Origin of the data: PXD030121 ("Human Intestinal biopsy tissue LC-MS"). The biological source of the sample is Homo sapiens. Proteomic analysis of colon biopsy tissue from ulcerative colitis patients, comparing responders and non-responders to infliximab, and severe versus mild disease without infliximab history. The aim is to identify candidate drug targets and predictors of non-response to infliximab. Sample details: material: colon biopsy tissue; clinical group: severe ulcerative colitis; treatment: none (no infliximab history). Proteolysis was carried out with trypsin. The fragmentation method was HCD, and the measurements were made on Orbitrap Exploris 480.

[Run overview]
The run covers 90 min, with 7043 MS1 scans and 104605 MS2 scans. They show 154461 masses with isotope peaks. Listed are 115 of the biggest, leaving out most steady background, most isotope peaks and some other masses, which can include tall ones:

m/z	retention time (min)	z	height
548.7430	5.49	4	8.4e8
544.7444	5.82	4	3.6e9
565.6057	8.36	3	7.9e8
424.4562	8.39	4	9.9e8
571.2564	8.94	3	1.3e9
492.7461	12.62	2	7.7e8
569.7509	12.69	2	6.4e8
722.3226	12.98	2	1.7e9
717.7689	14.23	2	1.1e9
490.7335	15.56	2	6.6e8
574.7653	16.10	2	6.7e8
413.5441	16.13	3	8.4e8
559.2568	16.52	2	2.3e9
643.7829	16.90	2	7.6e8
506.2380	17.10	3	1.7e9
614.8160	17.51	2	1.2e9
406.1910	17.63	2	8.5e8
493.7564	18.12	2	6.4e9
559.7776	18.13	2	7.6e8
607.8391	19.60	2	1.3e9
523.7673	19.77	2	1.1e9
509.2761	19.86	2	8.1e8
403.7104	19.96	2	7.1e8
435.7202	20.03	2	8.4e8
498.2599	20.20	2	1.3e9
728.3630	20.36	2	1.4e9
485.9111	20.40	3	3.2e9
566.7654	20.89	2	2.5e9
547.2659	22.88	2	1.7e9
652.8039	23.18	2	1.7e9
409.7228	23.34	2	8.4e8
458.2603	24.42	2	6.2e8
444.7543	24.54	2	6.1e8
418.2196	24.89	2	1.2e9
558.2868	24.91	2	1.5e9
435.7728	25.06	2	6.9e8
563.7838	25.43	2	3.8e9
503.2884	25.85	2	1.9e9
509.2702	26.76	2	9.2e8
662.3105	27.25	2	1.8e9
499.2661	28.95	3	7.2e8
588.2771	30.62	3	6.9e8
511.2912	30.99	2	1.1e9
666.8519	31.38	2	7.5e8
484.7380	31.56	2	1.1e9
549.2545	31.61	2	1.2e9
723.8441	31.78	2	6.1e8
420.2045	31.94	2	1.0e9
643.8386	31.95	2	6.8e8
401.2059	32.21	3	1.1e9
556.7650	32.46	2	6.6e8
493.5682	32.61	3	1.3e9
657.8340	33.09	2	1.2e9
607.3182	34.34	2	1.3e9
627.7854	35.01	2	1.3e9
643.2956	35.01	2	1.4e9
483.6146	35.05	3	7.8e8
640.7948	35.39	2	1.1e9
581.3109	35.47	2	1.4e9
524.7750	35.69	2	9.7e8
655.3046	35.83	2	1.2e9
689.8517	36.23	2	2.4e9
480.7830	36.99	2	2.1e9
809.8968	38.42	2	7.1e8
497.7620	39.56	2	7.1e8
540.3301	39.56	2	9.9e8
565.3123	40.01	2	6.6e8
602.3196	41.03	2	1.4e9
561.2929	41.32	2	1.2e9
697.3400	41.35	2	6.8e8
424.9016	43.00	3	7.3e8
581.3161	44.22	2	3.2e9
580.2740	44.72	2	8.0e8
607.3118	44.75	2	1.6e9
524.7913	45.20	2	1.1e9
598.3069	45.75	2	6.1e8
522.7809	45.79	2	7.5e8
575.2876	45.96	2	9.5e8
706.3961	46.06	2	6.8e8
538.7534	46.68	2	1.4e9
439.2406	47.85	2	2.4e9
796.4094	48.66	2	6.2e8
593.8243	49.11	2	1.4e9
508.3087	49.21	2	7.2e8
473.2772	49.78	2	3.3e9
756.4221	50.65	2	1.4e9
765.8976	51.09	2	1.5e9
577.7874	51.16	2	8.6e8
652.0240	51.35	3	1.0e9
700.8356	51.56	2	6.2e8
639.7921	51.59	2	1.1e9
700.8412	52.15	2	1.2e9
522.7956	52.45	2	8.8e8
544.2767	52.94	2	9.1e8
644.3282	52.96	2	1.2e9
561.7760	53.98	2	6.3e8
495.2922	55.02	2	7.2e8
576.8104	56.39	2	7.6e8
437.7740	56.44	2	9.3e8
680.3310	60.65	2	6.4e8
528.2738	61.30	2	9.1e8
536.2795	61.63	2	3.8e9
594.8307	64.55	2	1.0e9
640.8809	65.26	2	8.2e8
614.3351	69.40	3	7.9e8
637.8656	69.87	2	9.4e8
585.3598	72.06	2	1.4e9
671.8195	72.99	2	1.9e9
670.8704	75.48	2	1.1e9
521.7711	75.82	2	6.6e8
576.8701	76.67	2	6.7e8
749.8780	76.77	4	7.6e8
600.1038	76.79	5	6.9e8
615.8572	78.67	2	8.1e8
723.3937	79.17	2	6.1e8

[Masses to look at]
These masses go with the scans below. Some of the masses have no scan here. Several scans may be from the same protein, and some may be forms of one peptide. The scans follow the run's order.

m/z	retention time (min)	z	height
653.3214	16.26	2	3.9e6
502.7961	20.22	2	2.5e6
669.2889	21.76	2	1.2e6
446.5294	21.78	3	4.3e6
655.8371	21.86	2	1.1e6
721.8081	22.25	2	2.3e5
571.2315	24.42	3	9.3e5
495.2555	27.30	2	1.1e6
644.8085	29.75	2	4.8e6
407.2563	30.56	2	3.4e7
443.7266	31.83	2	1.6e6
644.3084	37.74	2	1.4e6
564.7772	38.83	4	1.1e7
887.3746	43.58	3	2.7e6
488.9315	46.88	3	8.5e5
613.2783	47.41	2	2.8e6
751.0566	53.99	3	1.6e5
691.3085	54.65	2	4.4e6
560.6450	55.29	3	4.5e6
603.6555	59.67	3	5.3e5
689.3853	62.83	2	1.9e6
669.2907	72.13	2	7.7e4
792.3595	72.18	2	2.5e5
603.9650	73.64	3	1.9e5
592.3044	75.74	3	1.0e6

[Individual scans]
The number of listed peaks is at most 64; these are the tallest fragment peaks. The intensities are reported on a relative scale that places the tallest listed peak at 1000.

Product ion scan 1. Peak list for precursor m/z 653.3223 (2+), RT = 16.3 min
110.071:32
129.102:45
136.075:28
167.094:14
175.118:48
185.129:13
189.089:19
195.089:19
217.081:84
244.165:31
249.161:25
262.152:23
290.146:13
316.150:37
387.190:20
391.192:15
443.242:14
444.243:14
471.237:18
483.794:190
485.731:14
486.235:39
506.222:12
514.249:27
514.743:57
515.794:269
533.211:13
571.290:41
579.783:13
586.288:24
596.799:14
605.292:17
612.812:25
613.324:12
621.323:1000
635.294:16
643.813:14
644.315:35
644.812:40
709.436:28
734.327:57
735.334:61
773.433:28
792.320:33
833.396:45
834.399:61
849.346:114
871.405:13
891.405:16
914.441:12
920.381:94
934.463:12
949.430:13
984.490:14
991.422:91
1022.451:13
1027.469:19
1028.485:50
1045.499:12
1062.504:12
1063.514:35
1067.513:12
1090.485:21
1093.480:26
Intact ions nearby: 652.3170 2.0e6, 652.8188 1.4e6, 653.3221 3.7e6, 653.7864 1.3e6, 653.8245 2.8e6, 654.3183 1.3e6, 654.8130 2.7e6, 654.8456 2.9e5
Likeliest peptide: C(+57.02)DTRPQLLM(+15.99)R
How sure: highly likely, 90%
Runners-up: none close
Fragment ions: 175.12 [y1+], 483.79 [y8-CH4SO++], 515.79 [y8++], 533.21 [b4+], 621.32 [prec-CH4SO++], 644.32 [prec-H2O++], 644.81 [prec-NH3++], 709.44 [y6-CH4SO+], 773.43 [y6+], 871.41 [b7+], 984.49 [b8+]
Probable co-eluting peptide: SEVAAGGGSWDDR, charge 2, m/z 653.79; its peaks: 217.08 [b2+], 290.15 [y2+], 316.15 [b3+], 792.32 [y7+], 849.35 [y8+], 920.38 [y9+], 991.42 [y10+], 1090.49 [y11+]

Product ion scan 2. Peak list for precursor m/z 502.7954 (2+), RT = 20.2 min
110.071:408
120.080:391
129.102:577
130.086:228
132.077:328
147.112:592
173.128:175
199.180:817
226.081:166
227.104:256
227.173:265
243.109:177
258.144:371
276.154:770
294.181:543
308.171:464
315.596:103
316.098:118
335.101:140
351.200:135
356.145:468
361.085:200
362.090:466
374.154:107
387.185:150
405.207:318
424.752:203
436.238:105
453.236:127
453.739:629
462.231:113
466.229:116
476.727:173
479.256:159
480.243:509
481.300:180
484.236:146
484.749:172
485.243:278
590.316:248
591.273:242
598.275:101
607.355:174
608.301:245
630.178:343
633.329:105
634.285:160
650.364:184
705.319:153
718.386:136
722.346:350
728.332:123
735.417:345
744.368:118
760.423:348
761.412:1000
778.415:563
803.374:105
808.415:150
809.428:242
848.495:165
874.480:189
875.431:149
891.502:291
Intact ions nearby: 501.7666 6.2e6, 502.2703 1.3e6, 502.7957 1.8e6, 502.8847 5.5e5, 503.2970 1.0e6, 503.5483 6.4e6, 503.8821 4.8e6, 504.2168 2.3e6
Likeliest peptide: ILQK(+43.01)QGFK
How sure: about even, 50%
Runners-up: (+43.01)-ILQKQGFK, about even, 40%
Fragment ions (best match): 120.08 [Imm-F], 129.10 [y1-H2O+], 130.09 [y1-NH3+], 147.11 [y1+], 199.18 [a2+], 227.17 [b2+], 294.18 [y2+], 351.20 [y3+], 462.23 [y4-NH3+], 479.26 [y4+], 485.24 [internal-QK(+43.01)QG], 633.33 [y5-NH3+], 650.36 [y5+], 778.42 [y6+], 874.48 [y7-NH3+], 891.50 [y7+]

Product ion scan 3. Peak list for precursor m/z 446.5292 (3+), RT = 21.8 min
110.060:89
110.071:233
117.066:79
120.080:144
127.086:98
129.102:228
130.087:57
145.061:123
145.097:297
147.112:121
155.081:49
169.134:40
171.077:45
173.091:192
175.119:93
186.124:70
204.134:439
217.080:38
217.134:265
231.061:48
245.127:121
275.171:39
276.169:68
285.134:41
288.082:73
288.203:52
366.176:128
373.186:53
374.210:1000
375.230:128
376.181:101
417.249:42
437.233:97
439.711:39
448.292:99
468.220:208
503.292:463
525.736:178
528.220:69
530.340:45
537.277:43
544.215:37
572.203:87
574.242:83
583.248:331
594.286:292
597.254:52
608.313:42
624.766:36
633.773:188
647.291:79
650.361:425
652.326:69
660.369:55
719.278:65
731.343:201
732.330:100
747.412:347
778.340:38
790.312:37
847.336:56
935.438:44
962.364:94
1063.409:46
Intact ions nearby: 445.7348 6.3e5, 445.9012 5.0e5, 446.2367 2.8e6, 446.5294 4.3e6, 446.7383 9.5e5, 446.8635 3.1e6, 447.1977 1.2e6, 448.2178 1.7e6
Likeliest peptide: ATDDGFHFAGDGK
How sure: almost certain, 99%
Runners-up: none close
Fragment ions: 110.07 [Imm-H], 120.08 [Imm-F], 129.10 [y1-H2O+], 130.09 [y1-NH3+], 145.10 [a2+], 147.11 [y1+], 155.08 [b2-H2O+], 173.09 [b2+], 186.12 [y2-H2O+], 204.13 [y2+], 288.08 [internal-DDG], 366.18 [y7++], 376.18 [y4+], 439.71 [y8++], 468.22 [y9++], 525.74 [y10++], 574.24 [y11-H2O++], 583.25 [y11++], 594.29 [y6+], 624.77 [y12-H2O++], 633.77 [y12++], 731.34 [y7+], 935.44 [y9+]

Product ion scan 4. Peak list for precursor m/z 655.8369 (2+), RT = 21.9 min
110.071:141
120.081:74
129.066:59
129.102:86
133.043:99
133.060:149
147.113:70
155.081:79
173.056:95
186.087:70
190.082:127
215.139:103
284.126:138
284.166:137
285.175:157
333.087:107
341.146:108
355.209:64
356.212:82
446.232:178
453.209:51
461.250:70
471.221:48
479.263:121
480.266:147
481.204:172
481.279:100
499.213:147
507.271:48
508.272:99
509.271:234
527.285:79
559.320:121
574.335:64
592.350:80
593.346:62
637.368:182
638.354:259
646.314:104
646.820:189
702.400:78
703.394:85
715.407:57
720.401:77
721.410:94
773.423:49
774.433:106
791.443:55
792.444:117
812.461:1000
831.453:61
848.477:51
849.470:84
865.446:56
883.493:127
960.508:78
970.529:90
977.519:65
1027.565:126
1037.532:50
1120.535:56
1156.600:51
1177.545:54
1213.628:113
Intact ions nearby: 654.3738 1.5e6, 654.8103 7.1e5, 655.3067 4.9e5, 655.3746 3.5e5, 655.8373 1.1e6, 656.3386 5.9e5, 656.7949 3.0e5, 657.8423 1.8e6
Likeliest peptide: PGEGSAPGVLPSSR
How sure: almost certain, 99%
Runners-up: none close
Fragment ions: 155.08 [b2+], 284.13 [b3+], 341.15 [b4+], 446.23 [y4+], 471.22 [a6+], 481.20 [b6-H2O+], 499.21 [b6+], 559.32 [y5+], 715.41 [y7+], 812.46 [y8+], 865.45 [b10+], 883.49 [y9+], 970.53 [y10+], 1027.57 [y11+], 1156.60 [y12+], 1213.63 [y13+]

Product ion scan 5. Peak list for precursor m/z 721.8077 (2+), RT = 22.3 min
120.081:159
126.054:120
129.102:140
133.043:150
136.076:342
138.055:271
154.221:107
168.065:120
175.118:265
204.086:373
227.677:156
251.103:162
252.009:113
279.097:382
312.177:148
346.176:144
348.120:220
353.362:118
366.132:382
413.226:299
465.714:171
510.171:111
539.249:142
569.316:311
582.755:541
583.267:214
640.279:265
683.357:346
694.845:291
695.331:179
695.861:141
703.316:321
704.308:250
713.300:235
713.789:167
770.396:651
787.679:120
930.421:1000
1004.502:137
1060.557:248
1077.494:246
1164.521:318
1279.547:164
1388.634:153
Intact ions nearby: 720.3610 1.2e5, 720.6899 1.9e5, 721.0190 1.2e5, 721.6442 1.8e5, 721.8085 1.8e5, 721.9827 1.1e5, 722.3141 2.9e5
Likeliest peptide: YDSFC(+57.02)SNGVTHR
How sure: almost certain, 99%
Runners-up: none close
Fragment ions: 120.08 [Imm-F], 133.04 [Imm-C(cam)], 136.08 [Imm-Y], 175.12 [y1+], 251.10 [a2+], 279.10 [b2+], 312.18 [y2+], 348.12 [b3-H2O+], 366.13 [b3+], 413.23 [y3+], 465.71 [y8++], 539.25 [y9++], 569.32 [y5+], 640.28 [y11++], 683.36 [y6+], 713.30 [prec-NH3++], 770.40 [y7+], 930.42 [y8+], 1077.49 [y9+], 1164.52 [y10+], 1279.55 [y11+]

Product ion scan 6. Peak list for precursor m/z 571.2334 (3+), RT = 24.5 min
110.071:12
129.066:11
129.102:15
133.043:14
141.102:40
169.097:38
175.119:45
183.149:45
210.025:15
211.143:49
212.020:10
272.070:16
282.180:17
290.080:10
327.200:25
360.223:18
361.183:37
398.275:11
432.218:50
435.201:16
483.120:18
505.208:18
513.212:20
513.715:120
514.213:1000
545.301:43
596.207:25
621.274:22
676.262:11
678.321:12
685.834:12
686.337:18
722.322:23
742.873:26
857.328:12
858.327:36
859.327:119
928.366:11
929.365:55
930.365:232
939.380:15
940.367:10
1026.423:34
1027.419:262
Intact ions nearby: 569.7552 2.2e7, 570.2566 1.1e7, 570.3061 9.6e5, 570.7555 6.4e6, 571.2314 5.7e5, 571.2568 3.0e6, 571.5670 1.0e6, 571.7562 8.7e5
Likeliest peptide: EC(+57.02)IESGPGC(+57.02)TWC(+57.02)QK
How sure: highly likely, 90%
Runners-up: none close
Fragment ions: 129.10 [y1-H2O+], 133.04 [Imm-C(cam)], 272.07 [b2-H2O+], 290.08 [b2+], 435.20 [y3+], 621.27 [y4+], 676.26 [b6+], 722.32 [y5+], 939.38 [y7+]

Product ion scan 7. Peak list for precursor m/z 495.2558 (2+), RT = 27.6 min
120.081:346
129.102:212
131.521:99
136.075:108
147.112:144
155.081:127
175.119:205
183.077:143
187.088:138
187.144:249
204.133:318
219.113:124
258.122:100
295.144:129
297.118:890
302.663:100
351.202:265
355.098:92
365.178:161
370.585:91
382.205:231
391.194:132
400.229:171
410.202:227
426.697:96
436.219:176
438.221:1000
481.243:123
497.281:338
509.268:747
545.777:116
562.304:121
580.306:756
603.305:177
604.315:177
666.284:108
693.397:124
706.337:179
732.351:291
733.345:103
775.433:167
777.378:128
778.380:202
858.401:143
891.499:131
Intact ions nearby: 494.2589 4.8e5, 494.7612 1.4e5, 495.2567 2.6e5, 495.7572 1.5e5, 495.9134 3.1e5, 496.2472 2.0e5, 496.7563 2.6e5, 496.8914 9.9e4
Likeliest peptide: (-18.01)-EANLAASFGK
How sure: more likely than not, 75%
Runners-up: none close
Fragment ions: 120.08 [Imm-F], 129.10 [y1-H2O+], 147.11 [y1+], 155.08 [a2+], 183.08 [b2+], 204.13 [y2+], 297.12 [b3+], 351.20 [y3+], 382.21 [a4+], 410.20 [b4+], 481.24 [b5+], 509.27 [y5+], 562.30 [y6-H2O+], 580.31 [y6+], 693.40 [y7+]

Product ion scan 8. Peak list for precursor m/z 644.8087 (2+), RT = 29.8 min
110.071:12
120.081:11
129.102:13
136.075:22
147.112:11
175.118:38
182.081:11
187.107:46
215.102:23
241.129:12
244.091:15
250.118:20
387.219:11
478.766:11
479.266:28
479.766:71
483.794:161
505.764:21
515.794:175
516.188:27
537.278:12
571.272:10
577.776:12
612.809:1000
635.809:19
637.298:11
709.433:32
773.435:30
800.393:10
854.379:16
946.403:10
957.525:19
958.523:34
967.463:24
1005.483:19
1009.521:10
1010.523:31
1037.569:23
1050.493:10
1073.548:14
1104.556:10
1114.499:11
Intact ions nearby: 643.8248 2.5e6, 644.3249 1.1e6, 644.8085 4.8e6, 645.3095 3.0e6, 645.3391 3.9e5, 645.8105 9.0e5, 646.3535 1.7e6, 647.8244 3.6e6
Against scan 1, the neutral mass is about 17.03 Da lighter. Recurring here: scan 1's y1+, y6+ and y8++. Moved by the same mass: scan 1's b4+ to 516.19, b7+ to 854.38, b8+ to 967.46.
Likeliest peptide: C(+39.99)DTRPQLLM(+15.99)R
How sure: more likely than not, 65%
Runners-up: none close
Fragment ions: 175.12 [y1+], 387.22 [y6++], 483.79 [y8-CH4SO++], 515.79 [y8++], 516.19 [b4+], 612.81 [prec-CH4SO++], 635.81 [prec-H2O++], 709.43 [y6-CH4SO+], 773.44 [y6+], 854.38 [b7+], 967.46 [b8+], 1050.49 [b9-CH4SO+], 1114.50 [b9+]

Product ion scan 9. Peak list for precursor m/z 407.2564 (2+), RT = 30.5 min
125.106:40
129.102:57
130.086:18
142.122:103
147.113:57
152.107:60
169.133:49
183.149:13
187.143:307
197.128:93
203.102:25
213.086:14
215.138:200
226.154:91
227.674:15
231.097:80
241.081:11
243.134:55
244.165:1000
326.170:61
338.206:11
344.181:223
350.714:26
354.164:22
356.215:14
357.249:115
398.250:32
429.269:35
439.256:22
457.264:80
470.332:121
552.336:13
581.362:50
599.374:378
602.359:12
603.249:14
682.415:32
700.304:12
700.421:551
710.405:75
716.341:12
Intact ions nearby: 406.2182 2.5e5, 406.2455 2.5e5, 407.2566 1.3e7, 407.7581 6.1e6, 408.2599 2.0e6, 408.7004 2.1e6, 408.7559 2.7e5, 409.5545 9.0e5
Likeliest peptide: LTEIIPK
How sure: almost certain, 99%
Runners-up: none close
Fragment ions: 129.10 [y1-H2O+], 130.09 [y1-NH3+], 147.11 [y1+], 187.14 [a2+], 197.13 [b2-H2O+], 203.10 [internal-TE-CO], 213.09 [internal-TE-H2O], 215.14 [b2+], 226.15 [y2-H2O+], 231.10 [internal-TE], 243.13 [internal-EI], 244.17 [y2+], 326.17 [b3-H2O+], 338.21 [internal-EII-H2O], 344.18 [b3+], 350.71 [y6++], 356.22 [internal-EII], 357.25 [y3+], 398.25 [prec-H2O++], 429.27 [a4+], 439.26 [b4-H2O+], 457.26 [b4+], 470.33 [y4+], 552.34 [b5-H2O+], 581.36 [y5-H2O+], 599.37 [y5+], 682.42 [y6-H2O+], 700.42 [y6+]

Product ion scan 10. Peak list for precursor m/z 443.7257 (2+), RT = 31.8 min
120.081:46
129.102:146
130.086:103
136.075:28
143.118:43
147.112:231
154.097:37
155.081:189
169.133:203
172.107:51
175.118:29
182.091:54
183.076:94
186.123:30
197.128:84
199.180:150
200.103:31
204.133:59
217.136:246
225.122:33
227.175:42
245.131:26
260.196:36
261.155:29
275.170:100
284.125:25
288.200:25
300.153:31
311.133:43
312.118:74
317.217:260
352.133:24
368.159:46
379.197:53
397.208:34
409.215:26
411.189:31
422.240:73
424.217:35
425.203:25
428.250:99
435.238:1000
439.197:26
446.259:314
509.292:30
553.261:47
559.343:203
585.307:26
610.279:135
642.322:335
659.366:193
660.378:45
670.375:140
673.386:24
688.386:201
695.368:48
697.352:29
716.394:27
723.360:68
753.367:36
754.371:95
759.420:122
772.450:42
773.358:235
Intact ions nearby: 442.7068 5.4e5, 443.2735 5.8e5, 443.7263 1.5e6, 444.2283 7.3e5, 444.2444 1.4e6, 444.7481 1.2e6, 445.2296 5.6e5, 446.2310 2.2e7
Likeliest peptide: IMGYFAGK
How sure: almost certain, 99%
Runners-up: none close
Fragment ions: 120.08 [Imm-F], 129.10 [y1-H2O+], 130.09 [y1-NH3+], 136.08 [Imm-Y], 147.11 [y1+], 186.12 [y2-H2O+], 204.13 [y2+], 217.14 [a2+], 245.13 [b2+], 275.17 [y3+], 352.13 [internal-MGY], 368.16 [internal-GYF], 422.24 [y4+], 439.20 [internal-GYFA], 642.32 [y6+], 773.36 [y7+]

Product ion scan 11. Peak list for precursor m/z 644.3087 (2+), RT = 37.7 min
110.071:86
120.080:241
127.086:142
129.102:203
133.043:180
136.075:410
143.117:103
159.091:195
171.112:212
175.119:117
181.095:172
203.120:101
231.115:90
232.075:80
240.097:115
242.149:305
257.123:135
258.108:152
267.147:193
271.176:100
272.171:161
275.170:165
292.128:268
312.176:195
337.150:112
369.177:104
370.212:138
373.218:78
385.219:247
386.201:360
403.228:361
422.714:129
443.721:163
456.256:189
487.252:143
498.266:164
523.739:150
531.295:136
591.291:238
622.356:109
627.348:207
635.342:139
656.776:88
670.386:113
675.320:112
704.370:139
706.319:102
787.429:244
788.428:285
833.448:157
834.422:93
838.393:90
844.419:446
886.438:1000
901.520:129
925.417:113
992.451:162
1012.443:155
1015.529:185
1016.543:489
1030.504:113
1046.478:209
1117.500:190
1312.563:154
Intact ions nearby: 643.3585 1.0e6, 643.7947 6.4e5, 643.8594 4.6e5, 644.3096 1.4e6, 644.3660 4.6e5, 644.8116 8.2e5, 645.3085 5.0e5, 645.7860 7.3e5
Likeliest peptide: VAAC(+57.02)PEEIGWR
How sure: almost certain, 99%
Runners-up: none close
Fragment ions: 133.04 [Imm-C(cam)], 143.12 [a2+], 159.09 [Imm-W], 171.11 [b2+], 175.12 [y1+], 242.15 [b3+], 443.72 [y7++], 523.74 [y8++], 531.30 [y4+], 886.44 [y7+], 1046.48 [y8+], 1117.50 [y9+]

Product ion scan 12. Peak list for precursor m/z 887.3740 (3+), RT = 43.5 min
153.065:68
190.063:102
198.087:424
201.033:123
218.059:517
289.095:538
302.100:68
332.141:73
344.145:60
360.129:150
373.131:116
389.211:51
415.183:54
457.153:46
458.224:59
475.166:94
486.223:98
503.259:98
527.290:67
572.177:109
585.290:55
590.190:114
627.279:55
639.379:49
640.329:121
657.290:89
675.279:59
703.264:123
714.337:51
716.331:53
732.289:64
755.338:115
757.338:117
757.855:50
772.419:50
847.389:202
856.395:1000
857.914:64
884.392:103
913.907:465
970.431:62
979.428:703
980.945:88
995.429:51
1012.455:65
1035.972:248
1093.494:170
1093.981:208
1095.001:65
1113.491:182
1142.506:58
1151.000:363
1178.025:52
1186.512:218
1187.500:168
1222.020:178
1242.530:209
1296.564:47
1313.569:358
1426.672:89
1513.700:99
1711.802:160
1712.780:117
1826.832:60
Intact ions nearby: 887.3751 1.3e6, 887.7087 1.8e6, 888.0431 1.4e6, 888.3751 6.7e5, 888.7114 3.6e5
Likeliest peptide: GC(+57.02)AADDIMDPTSLAETQEDHNGGQK
How sure: almost certain, 99%
Runners-up: none close
Fragment ions: 190.06 [a2+], 218.06 [b2+], 289.10 [b3+], 302.10 [internal-ADD], 344.15 [internal-DDI], 360.13 [b4+], 389.21 [y4+], 415.18 [internal-ADDI], 457.15 [b5-H2O+], 475.17 [b5+], 486.22 [y5-NH3+], 503.26 [y5+], 572.18 [b6-H2O+], 590.19 [b6+], 640.33 [y6+], 657.29 [y12++], 675.28 [a7+], 703.26 [b7+], 755.34 [y7+], 757.34 [y14++], 847.39 [y16-H2O++], 856.40 [y16++], 884.39 [y8+], 913.91 [y17++], 970.43 [y18-H2O++], 979.43 [y18++], 995.43 [y9-NH3+], 1012.46 [y9+], 1035.97 [y19++], 1093.49 [y20++], 1113.49 [y10+], 1142.51 [y21-NH3++], 1151.00 [y21++], 1178.03 [y22-NH3++], 1186.51 [y22++], 1222.02 [y23++], 1242.53 [y11+], 1296.56 [y12-NH3+], 1313.57 [y12+], 1426.67 [y13+], 1513.70 [y14+], 1711.80 [y16+], 1826.83 [y17+]

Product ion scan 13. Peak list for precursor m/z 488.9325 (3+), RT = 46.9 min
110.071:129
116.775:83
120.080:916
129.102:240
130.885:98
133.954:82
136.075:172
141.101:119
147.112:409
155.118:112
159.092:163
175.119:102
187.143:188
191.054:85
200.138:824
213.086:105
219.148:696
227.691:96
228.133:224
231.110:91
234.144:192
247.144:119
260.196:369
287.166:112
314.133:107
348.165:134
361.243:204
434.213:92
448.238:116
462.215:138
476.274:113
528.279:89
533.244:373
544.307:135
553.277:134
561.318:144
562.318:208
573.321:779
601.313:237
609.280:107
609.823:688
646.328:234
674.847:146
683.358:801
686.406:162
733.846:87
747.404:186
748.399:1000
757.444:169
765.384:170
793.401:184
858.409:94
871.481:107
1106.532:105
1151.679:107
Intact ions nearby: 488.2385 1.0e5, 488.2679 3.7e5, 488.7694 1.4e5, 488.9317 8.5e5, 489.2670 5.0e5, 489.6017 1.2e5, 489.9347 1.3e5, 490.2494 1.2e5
Likeliest peptide: VFLD(-18.01)HNALPDTLK
How sure: highly likely, 85%
Runners-up: none close
Fragment ions: 110.07 [Imm-H], 120.08 [Imm-F], 129.10 [y1-H2O+], 147.11 [y1+], 213.09 [internal-PD], 219.15 [a2+], 247.14 [b2+], 260.20 [y2+], 287.17 [y5++], 314.13 [internal-PDT], 348.17 [internal-LD(-18.01)H], 361.24 [y3+], 476.27 [y4+], 553.28 [y10++], 573.32 [y5+], 601.31 [y11-NH3++], 609.82 [y11++], 674.85 [y12-NH3++], 683.36 [y12++], 686.41 [y6+], 757.44 [y7+], 871.48 [y8+]

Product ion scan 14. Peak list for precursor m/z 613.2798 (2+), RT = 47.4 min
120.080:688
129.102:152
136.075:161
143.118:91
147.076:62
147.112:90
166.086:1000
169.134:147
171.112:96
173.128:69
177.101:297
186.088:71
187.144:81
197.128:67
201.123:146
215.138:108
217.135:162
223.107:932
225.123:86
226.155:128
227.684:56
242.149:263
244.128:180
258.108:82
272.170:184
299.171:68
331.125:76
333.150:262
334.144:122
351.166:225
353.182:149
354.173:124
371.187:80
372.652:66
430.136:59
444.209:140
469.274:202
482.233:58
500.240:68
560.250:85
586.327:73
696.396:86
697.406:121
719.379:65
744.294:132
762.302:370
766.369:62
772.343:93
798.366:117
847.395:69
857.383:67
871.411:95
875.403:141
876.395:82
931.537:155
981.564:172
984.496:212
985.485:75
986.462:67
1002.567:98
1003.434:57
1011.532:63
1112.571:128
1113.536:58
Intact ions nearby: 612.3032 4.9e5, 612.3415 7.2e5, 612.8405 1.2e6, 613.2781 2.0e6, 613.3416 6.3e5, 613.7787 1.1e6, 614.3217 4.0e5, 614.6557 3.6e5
Likeliest peptide: LSDQC(+57.02)TGLQGF
How sure: almost certain, 99%
Runners-up: none close
Fragment ions: 120.08 [Imm-F], 143.12 [internal-GL-CO], 166.09 [y1+], 171.11 [internal-GL], 173.13 [a2+], 186.09 [internal-QG], 201.12 [b2+], 223.11 [y2+], 242.15 [internal-LQ], 299.17 [internal-GLQ], 331.13 [internal-SDQ], 334.14 [y3-NH3+], 351.17 [y3+], 444.21 [b4+], 744.29 [b7-H2O+], 762.30 [b7+], 847.40 [a8+], 857.38 [b8-H2O+], 875.40 [b8+], 1003.43 [b9+]

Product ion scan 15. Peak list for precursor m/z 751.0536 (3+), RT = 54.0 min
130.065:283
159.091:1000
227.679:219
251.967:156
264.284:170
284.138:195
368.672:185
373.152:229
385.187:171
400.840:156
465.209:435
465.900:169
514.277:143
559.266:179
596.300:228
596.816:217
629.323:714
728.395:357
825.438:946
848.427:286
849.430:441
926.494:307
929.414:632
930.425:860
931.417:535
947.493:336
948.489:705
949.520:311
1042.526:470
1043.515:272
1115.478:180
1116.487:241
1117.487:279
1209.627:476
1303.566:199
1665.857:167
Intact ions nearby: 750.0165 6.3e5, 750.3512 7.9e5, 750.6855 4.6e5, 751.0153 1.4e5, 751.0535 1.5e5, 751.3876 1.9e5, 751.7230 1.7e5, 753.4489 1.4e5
Likeliest peptide: KAPSVASSWQPWTPVPQAGEK
How sure: highly likely, 90%
Runners-up: none close
Fragment ions: 159.09 [Imm-W], 385.19 [internal-PWT], 596.30 [y11-H2O++], 629.32 [y6+], 728.40 [b8+], 825.44 [y8+], 849.43 [y15++], 926.49 [y9+], 1042.53 [b10+], 1209.63 [y11+]

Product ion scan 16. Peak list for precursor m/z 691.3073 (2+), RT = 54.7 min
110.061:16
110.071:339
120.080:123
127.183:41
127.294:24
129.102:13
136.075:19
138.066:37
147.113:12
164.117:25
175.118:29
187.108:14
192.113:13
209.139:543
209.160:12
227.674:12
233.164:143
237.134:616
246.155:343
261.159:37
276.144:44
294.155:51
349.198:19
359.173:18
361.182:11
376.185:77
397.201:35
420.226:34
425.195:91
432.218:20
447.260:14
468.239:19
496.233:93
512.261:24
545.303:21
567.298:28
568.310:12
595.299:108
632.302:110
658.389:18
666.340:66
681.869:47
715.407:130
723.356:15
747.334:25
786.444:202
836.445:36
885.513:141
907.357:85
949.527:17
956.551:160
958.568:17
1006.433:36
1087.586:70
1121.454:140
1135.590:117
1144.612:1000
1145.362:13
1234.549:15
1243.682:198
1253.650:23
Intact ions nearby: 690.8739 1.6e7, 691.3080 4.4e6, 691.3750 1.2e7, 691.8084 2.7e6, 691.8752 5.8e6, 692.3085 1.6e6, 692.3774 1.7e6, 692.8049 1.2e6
Likeliest peptide: FLDVC(+57.02)DPDWSK
How sure: highly likely, 90%
Runners-up: none close
Fragment ions: 120.08 [Imm-F], 129.10 [y1-H2O+], 147.11 [y1+], 233.16 [a2+], 261.16 [b2+], 376.19 [b3+], 420.23 [y3+], 632.30 [y5+], 747.33 [y6+], 907.36 [y7+], 1006.43 [y8+], 1121.45 [y9+], 1234.55 [y10+]

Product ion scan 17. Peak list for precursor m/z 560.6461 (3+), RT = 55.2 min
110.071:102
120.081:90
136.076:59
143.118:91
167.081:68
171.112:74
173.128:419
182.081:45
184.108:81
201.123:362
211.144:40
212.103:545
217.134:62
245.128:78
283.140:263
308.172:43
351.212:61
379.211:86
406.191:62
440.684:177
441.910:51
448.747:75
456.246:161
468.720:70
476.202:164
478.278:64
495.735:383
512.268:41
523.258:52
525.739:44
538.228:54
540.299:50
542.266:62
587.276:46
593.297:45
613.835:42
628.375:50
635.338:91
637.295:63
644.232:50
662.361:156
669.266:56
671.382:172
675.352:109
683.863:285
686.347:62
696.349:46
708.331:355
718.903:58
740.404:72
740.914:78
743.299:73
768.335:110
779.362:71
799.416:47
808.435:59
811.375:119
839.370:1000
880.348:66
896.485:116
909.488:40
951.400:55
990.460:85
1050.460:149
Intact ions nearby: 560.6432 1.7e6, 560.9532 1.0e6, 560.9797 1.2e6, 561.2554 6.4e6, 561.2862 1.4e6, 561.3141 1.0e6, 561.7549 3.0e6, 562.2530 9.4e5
Likeliest peptide: TVLPFVNTHPDK(+43.01)LR
How sure: highly likely, 85%
Runners-up: none close
Fragment ions: 110.07 [Imm-H], 120.08 [Imm-F], 173.13 [a2+], 201.12 [b2+], 456.25 [y11+++], 512.27 [y8++], 635.34 [y10++], 671.38 [y5+], 675.35 [y11-NH3++], 683.86 [y11++], 696.35 [internal-PFVNTH], 740.40 [y12++], 808.44 [y6+], 909.49 [y7+]

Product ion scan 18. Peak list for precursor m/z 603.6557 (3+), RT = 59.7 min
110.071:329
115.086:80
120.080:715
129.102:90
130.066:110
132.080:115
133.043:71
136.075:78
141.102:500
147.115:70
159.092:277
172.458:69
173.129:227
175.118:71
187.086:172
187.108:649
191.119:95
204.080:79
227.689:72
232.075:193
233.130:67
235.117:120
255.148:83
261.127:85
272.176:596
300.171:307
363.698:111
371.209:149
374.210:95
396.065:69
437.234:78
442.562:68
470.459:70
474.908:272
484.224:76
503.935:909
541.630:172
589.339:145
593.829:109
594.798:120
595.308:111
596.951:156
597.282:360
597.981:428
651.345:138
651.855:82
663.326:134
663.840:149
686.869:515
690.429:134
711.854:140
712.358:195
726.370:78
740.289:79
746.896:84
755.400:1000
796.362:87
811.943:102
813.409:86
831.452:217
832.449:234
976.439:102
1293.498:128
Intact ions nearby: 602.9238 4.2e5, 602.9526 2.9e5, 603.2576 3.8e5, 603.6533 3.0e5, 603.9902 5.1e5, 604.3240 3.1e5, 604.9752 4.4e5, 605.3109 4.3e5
Likeliest peptide: WIHADRPQDFIAAIR
How sure: almost certain, 99%
Runners-up: none close
Fragment ions: 110.07 [Imm-H], 120.08 [Imm-F], 159.09 [Imm-W], 175.12 [y1+], 272.18 [a2+], 300.17 [b2+], 437.23 [b3+], 503.94 [y13+++], 541.63 [y14+++], 593.83 [y10++], 597.98 [prec-NH3+++], 651.35 [y11++], 686.87 [y12++], 690.43 [y6+], 746.90 [y13-NH3++], 755.40 [y13++], 811.94 [y14++]

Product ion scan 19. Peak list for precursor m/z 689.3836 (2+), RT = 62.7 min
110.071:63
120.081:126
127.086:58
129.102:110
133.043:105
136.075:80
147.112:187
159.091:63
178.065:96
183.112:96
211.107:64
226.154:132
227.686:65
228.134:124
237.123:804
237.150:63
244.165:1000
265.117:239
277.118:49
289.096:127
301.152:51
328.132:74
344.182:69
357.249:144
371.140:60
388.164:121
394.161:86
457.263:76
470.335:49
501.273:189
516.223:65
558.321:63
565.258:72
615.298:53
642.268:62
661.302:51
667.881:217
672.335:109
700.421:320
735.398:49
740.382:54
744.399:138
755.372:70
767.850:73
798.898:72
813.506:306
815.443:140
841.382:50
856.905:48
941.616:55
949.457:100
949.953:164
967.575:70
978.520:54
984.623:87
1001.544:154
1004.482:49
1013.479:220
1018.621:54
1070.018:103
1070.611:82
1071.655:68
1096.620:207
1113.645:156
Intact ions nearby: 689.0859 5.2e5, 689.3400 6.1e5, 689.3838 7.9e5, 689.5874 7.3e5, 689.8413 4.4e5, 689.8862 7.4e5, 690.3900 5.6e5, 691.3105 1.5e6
Relative to scan 9, the neutral mass is about 564.25 Da heavier. Shared peaks include scan 9's y1+, y2+, y3+, y4+ and y6+.
Likeliest peptide: TYEK(+43.01)LTEIIPK
How sure: highly likely, 90%
Runners-up: none close
Fragment ions: 129.10 [y1-H2O+], 136.08 [Imm-Y], 147.11 [y1+], 226.15 [y2-H2O+], 237.12 [a2+], 244.17 [y2+], 265.12 [b2+], 301.15 [internal-EK(+43.01)], 344.18 [internal-LTE], 357.25 [y3+], 394.16 [b3+], 457.26 [internal-LTEI], 470.34 [y4+], 565.26 [b4+], 700.42 [y6+], 813.51 [y7+], 967.58 [y8-NH3+], 1004.48 [b8-NH3+], 1096.62 [y9-NH3+], 1113.65 [y9+]

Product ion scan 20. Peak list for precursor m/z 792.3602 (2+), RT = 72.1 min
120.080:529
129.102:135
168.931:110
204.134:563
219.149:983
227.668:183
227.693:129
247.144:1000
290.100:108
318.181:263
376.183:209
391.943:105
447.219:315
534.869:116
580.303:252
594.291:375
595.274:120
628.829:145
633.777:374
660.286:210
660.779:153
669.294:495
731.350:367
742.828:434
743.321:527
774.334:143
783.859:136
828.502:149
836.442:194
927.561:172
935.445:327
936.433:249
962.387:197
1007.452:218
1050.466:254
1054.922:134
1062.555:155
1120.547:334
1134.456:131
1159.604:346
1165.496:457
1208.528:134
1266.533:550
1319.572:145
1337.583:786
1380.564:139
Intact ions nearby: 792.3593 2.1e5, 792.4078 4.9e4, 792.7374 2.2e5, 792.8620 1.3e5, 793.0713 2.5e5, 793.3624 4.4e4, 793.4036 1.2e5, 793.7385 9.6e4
Compared with scan 3, the neutral mass is about 246.14 Da heavier. Recurring here: that scan's y2+, y4+, y6+, y7+, y9+ and y12++.
Likeliest peptide: VFATDDGFHFAGDGK
How sure: almost certain, 99%
Runners-up: none close
Fragment ions: 120.08 [Imm-F], 129.10 [y1-H2O+], 204.13 [y2+], 219.15 [a2+], 247.14 [b2+], 318.18 [b3+], 376.18 [y4+], 447.22 [y5+], 594.29 [y6+], 633.78 [y12++], 660.29 [y13-H2O++], 660.78 [y13-NH3++], 669.29 [y13++], 731.35 [y7+], 742.83 [y14++], 783.86 [prec-NH3++], 935.45 [y9+], 1050.47 [y10+], 1165.50 [y11+], 1208.53 [b11+], 1266.53 [y12+], 1319.57 [y13-H2O+], 1337.58 [y13+], 1380.56 [b13+]

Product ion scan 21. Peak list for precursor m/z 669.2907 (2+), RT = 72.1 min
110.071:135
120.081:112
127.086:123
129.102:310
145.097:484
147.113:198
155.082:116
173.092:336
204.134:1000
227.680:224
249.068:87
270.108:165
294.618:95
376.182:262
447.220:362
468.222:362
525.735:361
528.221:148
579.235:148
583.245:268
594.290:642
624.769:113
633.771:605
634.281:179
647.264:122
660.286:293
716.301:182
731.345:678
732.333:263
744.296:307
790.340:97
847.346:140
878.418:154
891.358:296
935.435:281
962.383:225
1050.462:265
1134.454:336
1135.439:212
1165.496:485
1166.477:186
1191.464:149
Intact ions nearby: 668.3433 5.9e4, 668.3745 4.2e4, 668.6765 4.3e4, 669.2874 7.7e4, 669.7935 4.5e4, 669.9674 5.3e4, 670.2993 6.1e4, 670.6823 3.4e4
Same neutral mass as scan 3, at another charge, but 50 min later. Shared peaks include that scan's y4+, y6+, y7+, y9+, y9++, y10++, y11++ and y12++.
Likeliest peptide: ATDDGFHFAGDGK
How sure: almost certain, 99%
Runners-up: none close
Fragment ions: 110.07 [Imm-H], 120.08 [Imm-F], 129.10 [y1-H2O+], 145.10 [a2+], 147.11 [y1+], 155.08 [b2-H2O+], 173.09 [b2+], 204.13 [y2+], 270.11 [b3-H2O+], 376.18 [y4+], 447.22 [y5+], 468.22 [y9++], 525.74 [y10++], 583.25 [y11++], 594.29 [y6+], 624.77 [y12-H2O++], 633.77 [y12++], 660.29 [prec-H2O++], 716.30 [a7+], 731.35 [y7+], 744.30 [b7+], 878.42 [y8+], 891.36 [b8+], 935.44 [y9+], 962.38 [b9+], 1050.46 [y10+], 1134.45 [b11+], 1165.50 [y11+], 1191.46 [b12+]

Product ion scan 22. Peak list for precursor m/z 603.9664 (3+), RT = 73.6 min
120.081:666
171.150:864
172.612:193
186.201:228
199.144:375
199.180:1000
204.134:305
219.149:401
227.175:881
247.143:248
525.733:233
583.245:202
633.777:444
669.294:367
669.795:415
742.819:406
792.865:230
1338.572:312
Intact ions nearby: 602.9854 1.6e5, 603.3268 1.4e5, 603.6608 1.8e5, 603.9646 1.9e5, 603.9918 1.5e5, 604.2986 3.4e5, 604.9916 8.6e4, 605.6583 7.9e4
Relative to scan 20, the neutral mass is about 226.17 Da heavier. Recurring here: that scan's y2+, y12++, y13++ and y14++.
Likeliest peptide: LLVFATDDGFHFAGDGK
How sure: highly likely, 90%
Runners-up: none close
Fragment ions: 120.08 [Imm-F], 199.18 [a2+], 204.13 [y2+], 219.15 [internal-VF-CO], 227.18 [b2+], 247.14 [internal-VF], 525.73 [y10++], 583.25 [y11++], 633.78 [y12++], 669.29 [y13++], 669.80 [y13++ isotope], 742.82 [y14++]

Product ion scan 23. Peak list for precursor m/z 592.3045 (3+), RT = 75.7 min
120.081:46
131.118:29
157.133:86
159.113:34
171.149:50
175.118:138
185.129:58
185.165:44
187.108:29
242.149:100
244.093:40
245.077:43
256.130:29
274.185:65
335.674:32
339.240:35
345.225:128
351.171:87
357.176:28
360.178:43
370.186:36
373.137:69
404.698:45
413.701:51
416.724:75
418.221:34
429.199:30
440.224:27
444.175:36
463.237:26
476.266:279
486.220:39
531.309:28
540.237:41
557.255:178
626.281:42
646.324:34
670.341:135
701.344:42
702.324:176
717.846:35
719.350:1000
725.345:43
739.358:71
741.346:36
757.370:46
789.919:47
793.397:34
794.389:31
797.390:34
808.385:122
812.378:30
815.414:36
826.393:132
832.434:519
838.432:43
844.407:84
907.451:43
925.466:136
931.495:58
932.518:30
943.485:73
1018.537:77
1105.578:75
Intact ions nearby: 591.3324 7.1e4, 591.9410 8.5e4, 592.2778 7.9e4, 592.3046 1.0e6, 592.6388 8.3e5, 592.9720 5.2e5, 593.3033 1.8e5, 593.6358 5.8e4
Likeliest peptide: LADEQLSSVIQDMAVR
How sure: almost certain, 99%
Runners-up: none close
Fragment ions: 157.13 [a2+], 159.11 [internal-SV-CO], 175.12 [y1+], 185.13 [b2+], 187.11 [internal-SV], 242.15 [internal-QL], 244.09 [internal-QD], 245.08 [internal-DE], 274.19 [y2+], 345.23 [y3+], 351.17 [y6-H2O++], 357.18 [internal-IQD], 360.18 [y6++], 373.14 [internal-DEQ], 416.72 [y7++], 429.20 [b4+], 444.18 [internal-ADEQ], 476.27 [y4+], 486.22 [internal-DEQL], 540.24 [b5-NH3+], 557.26 [b5+], 670.34 [b6+], 701.34 [y6-H2O+], 702.32 [y6-NH3+], 719.35 [y6+], 739.36 [b7-H2O+], 757.37 [b7+], 815.41 [y7-NH3+], 826.39 [b8-H2O+], 832.43 [y7+], 844.41 [b8+], 925.47 [b9-H2O+], 931.50 [y8+], 943.49 [b9+], 1018.54 [y9+], 1105.58 [y10+]

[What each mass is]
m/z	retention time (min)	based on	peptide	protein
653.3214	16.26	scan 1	C(+57.02)DTRPQLLM(+15.99)R	ITGB2
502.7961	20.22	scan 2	ILQK(+43.01)QGFK (site uncertain)	DLD
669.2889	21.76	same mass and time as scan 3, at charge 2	ATDDGFHFAGDGK	ITGB2
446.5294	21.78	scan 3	ATDDGFHFAGDGK	ITGB2
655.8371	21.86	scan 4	PGEGSAPGVLPSSR	PLEKHA2
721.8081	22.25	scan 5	YDSFC(+57.02)SNGVTHR	ITGB2
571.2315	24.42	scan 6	EC(+57.02)IESGPGC(+57.02)TWC(+57.02)QK	ITGB2
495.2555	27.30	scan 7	(-18.01)-EANLAASFGK (uncertain)	DLD, if the peptide is right
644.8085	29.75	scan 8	C(+39.99)DTRPQLLM(+15.99)R (uncertain)	ITGB2, if the peptide is right
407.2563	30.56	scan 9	LTEIIPK	ITGB2
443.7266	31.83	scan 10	IMGYFAGK	OCIAD1
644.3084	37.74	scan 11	VAAC(+57.02)PEEIGWR	ITGB2
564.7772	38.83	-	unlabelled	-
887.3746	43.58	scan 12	GC(+57.02)AADDIMDPTSLAETQEDHNGGQK	ITGB2
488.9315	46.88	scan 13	VFLD(-18.01)HNALPDTLK	ITGB2
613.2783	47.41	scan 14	LSDQC(+57.02)TGLQGF	TUBA4A
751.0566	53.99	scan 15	KAPSVASSWQPWTPVPQAGEK	PLEKHA2
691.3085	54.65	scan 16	FLDVC(+57.02)DPDWSK	PLPP1
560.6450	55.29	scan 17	TVLPFVNTHPDK(+43.01)LR	ITGB2
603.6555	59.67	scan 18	WIHADRPQDFIAAIR	ABHD11
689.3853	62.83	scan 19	TYEK(+43.01)LTEIIPK	ITGB2
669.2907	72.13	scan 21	ATDDGFHFAGDGK	ITGB2
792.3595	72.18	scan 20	VFATDDGFHFAGDGK	ITGB2
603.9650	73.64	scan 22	LLVFATDDGFHFAGDGK	ITGB2
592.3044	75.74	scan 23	LADEQLSSVIQDMAVR	ABHD11

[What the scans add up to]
- Scans 1, 3, 5, 6, 9, 11, 12, 13, 17, 19, 20, 21 and 22: 12 peptides of Integrin beta-2 (ITGB2, P05107). These scans cover residues 35-48, 62-96, 175-188, 243-253, 258-274, 329-339, 367-379 and 382-393 of its 769 residues. Scan 8 may belong here too.
- Scans 4 and 15: 2 peptides of Pleckstrin homology domain-containing family A member 2 (PLEKHA2, Q9HB19). These scans cover residues 346-366 and 383-396 of its 425 residues.
- Scans 18 and 23: 2 peptides of sn-1-specific diacylglycerol lipase ABHD11 (ABHD11, Q8NFV4). These scans cover residues 192-207 and 288-302 of its 306 residues.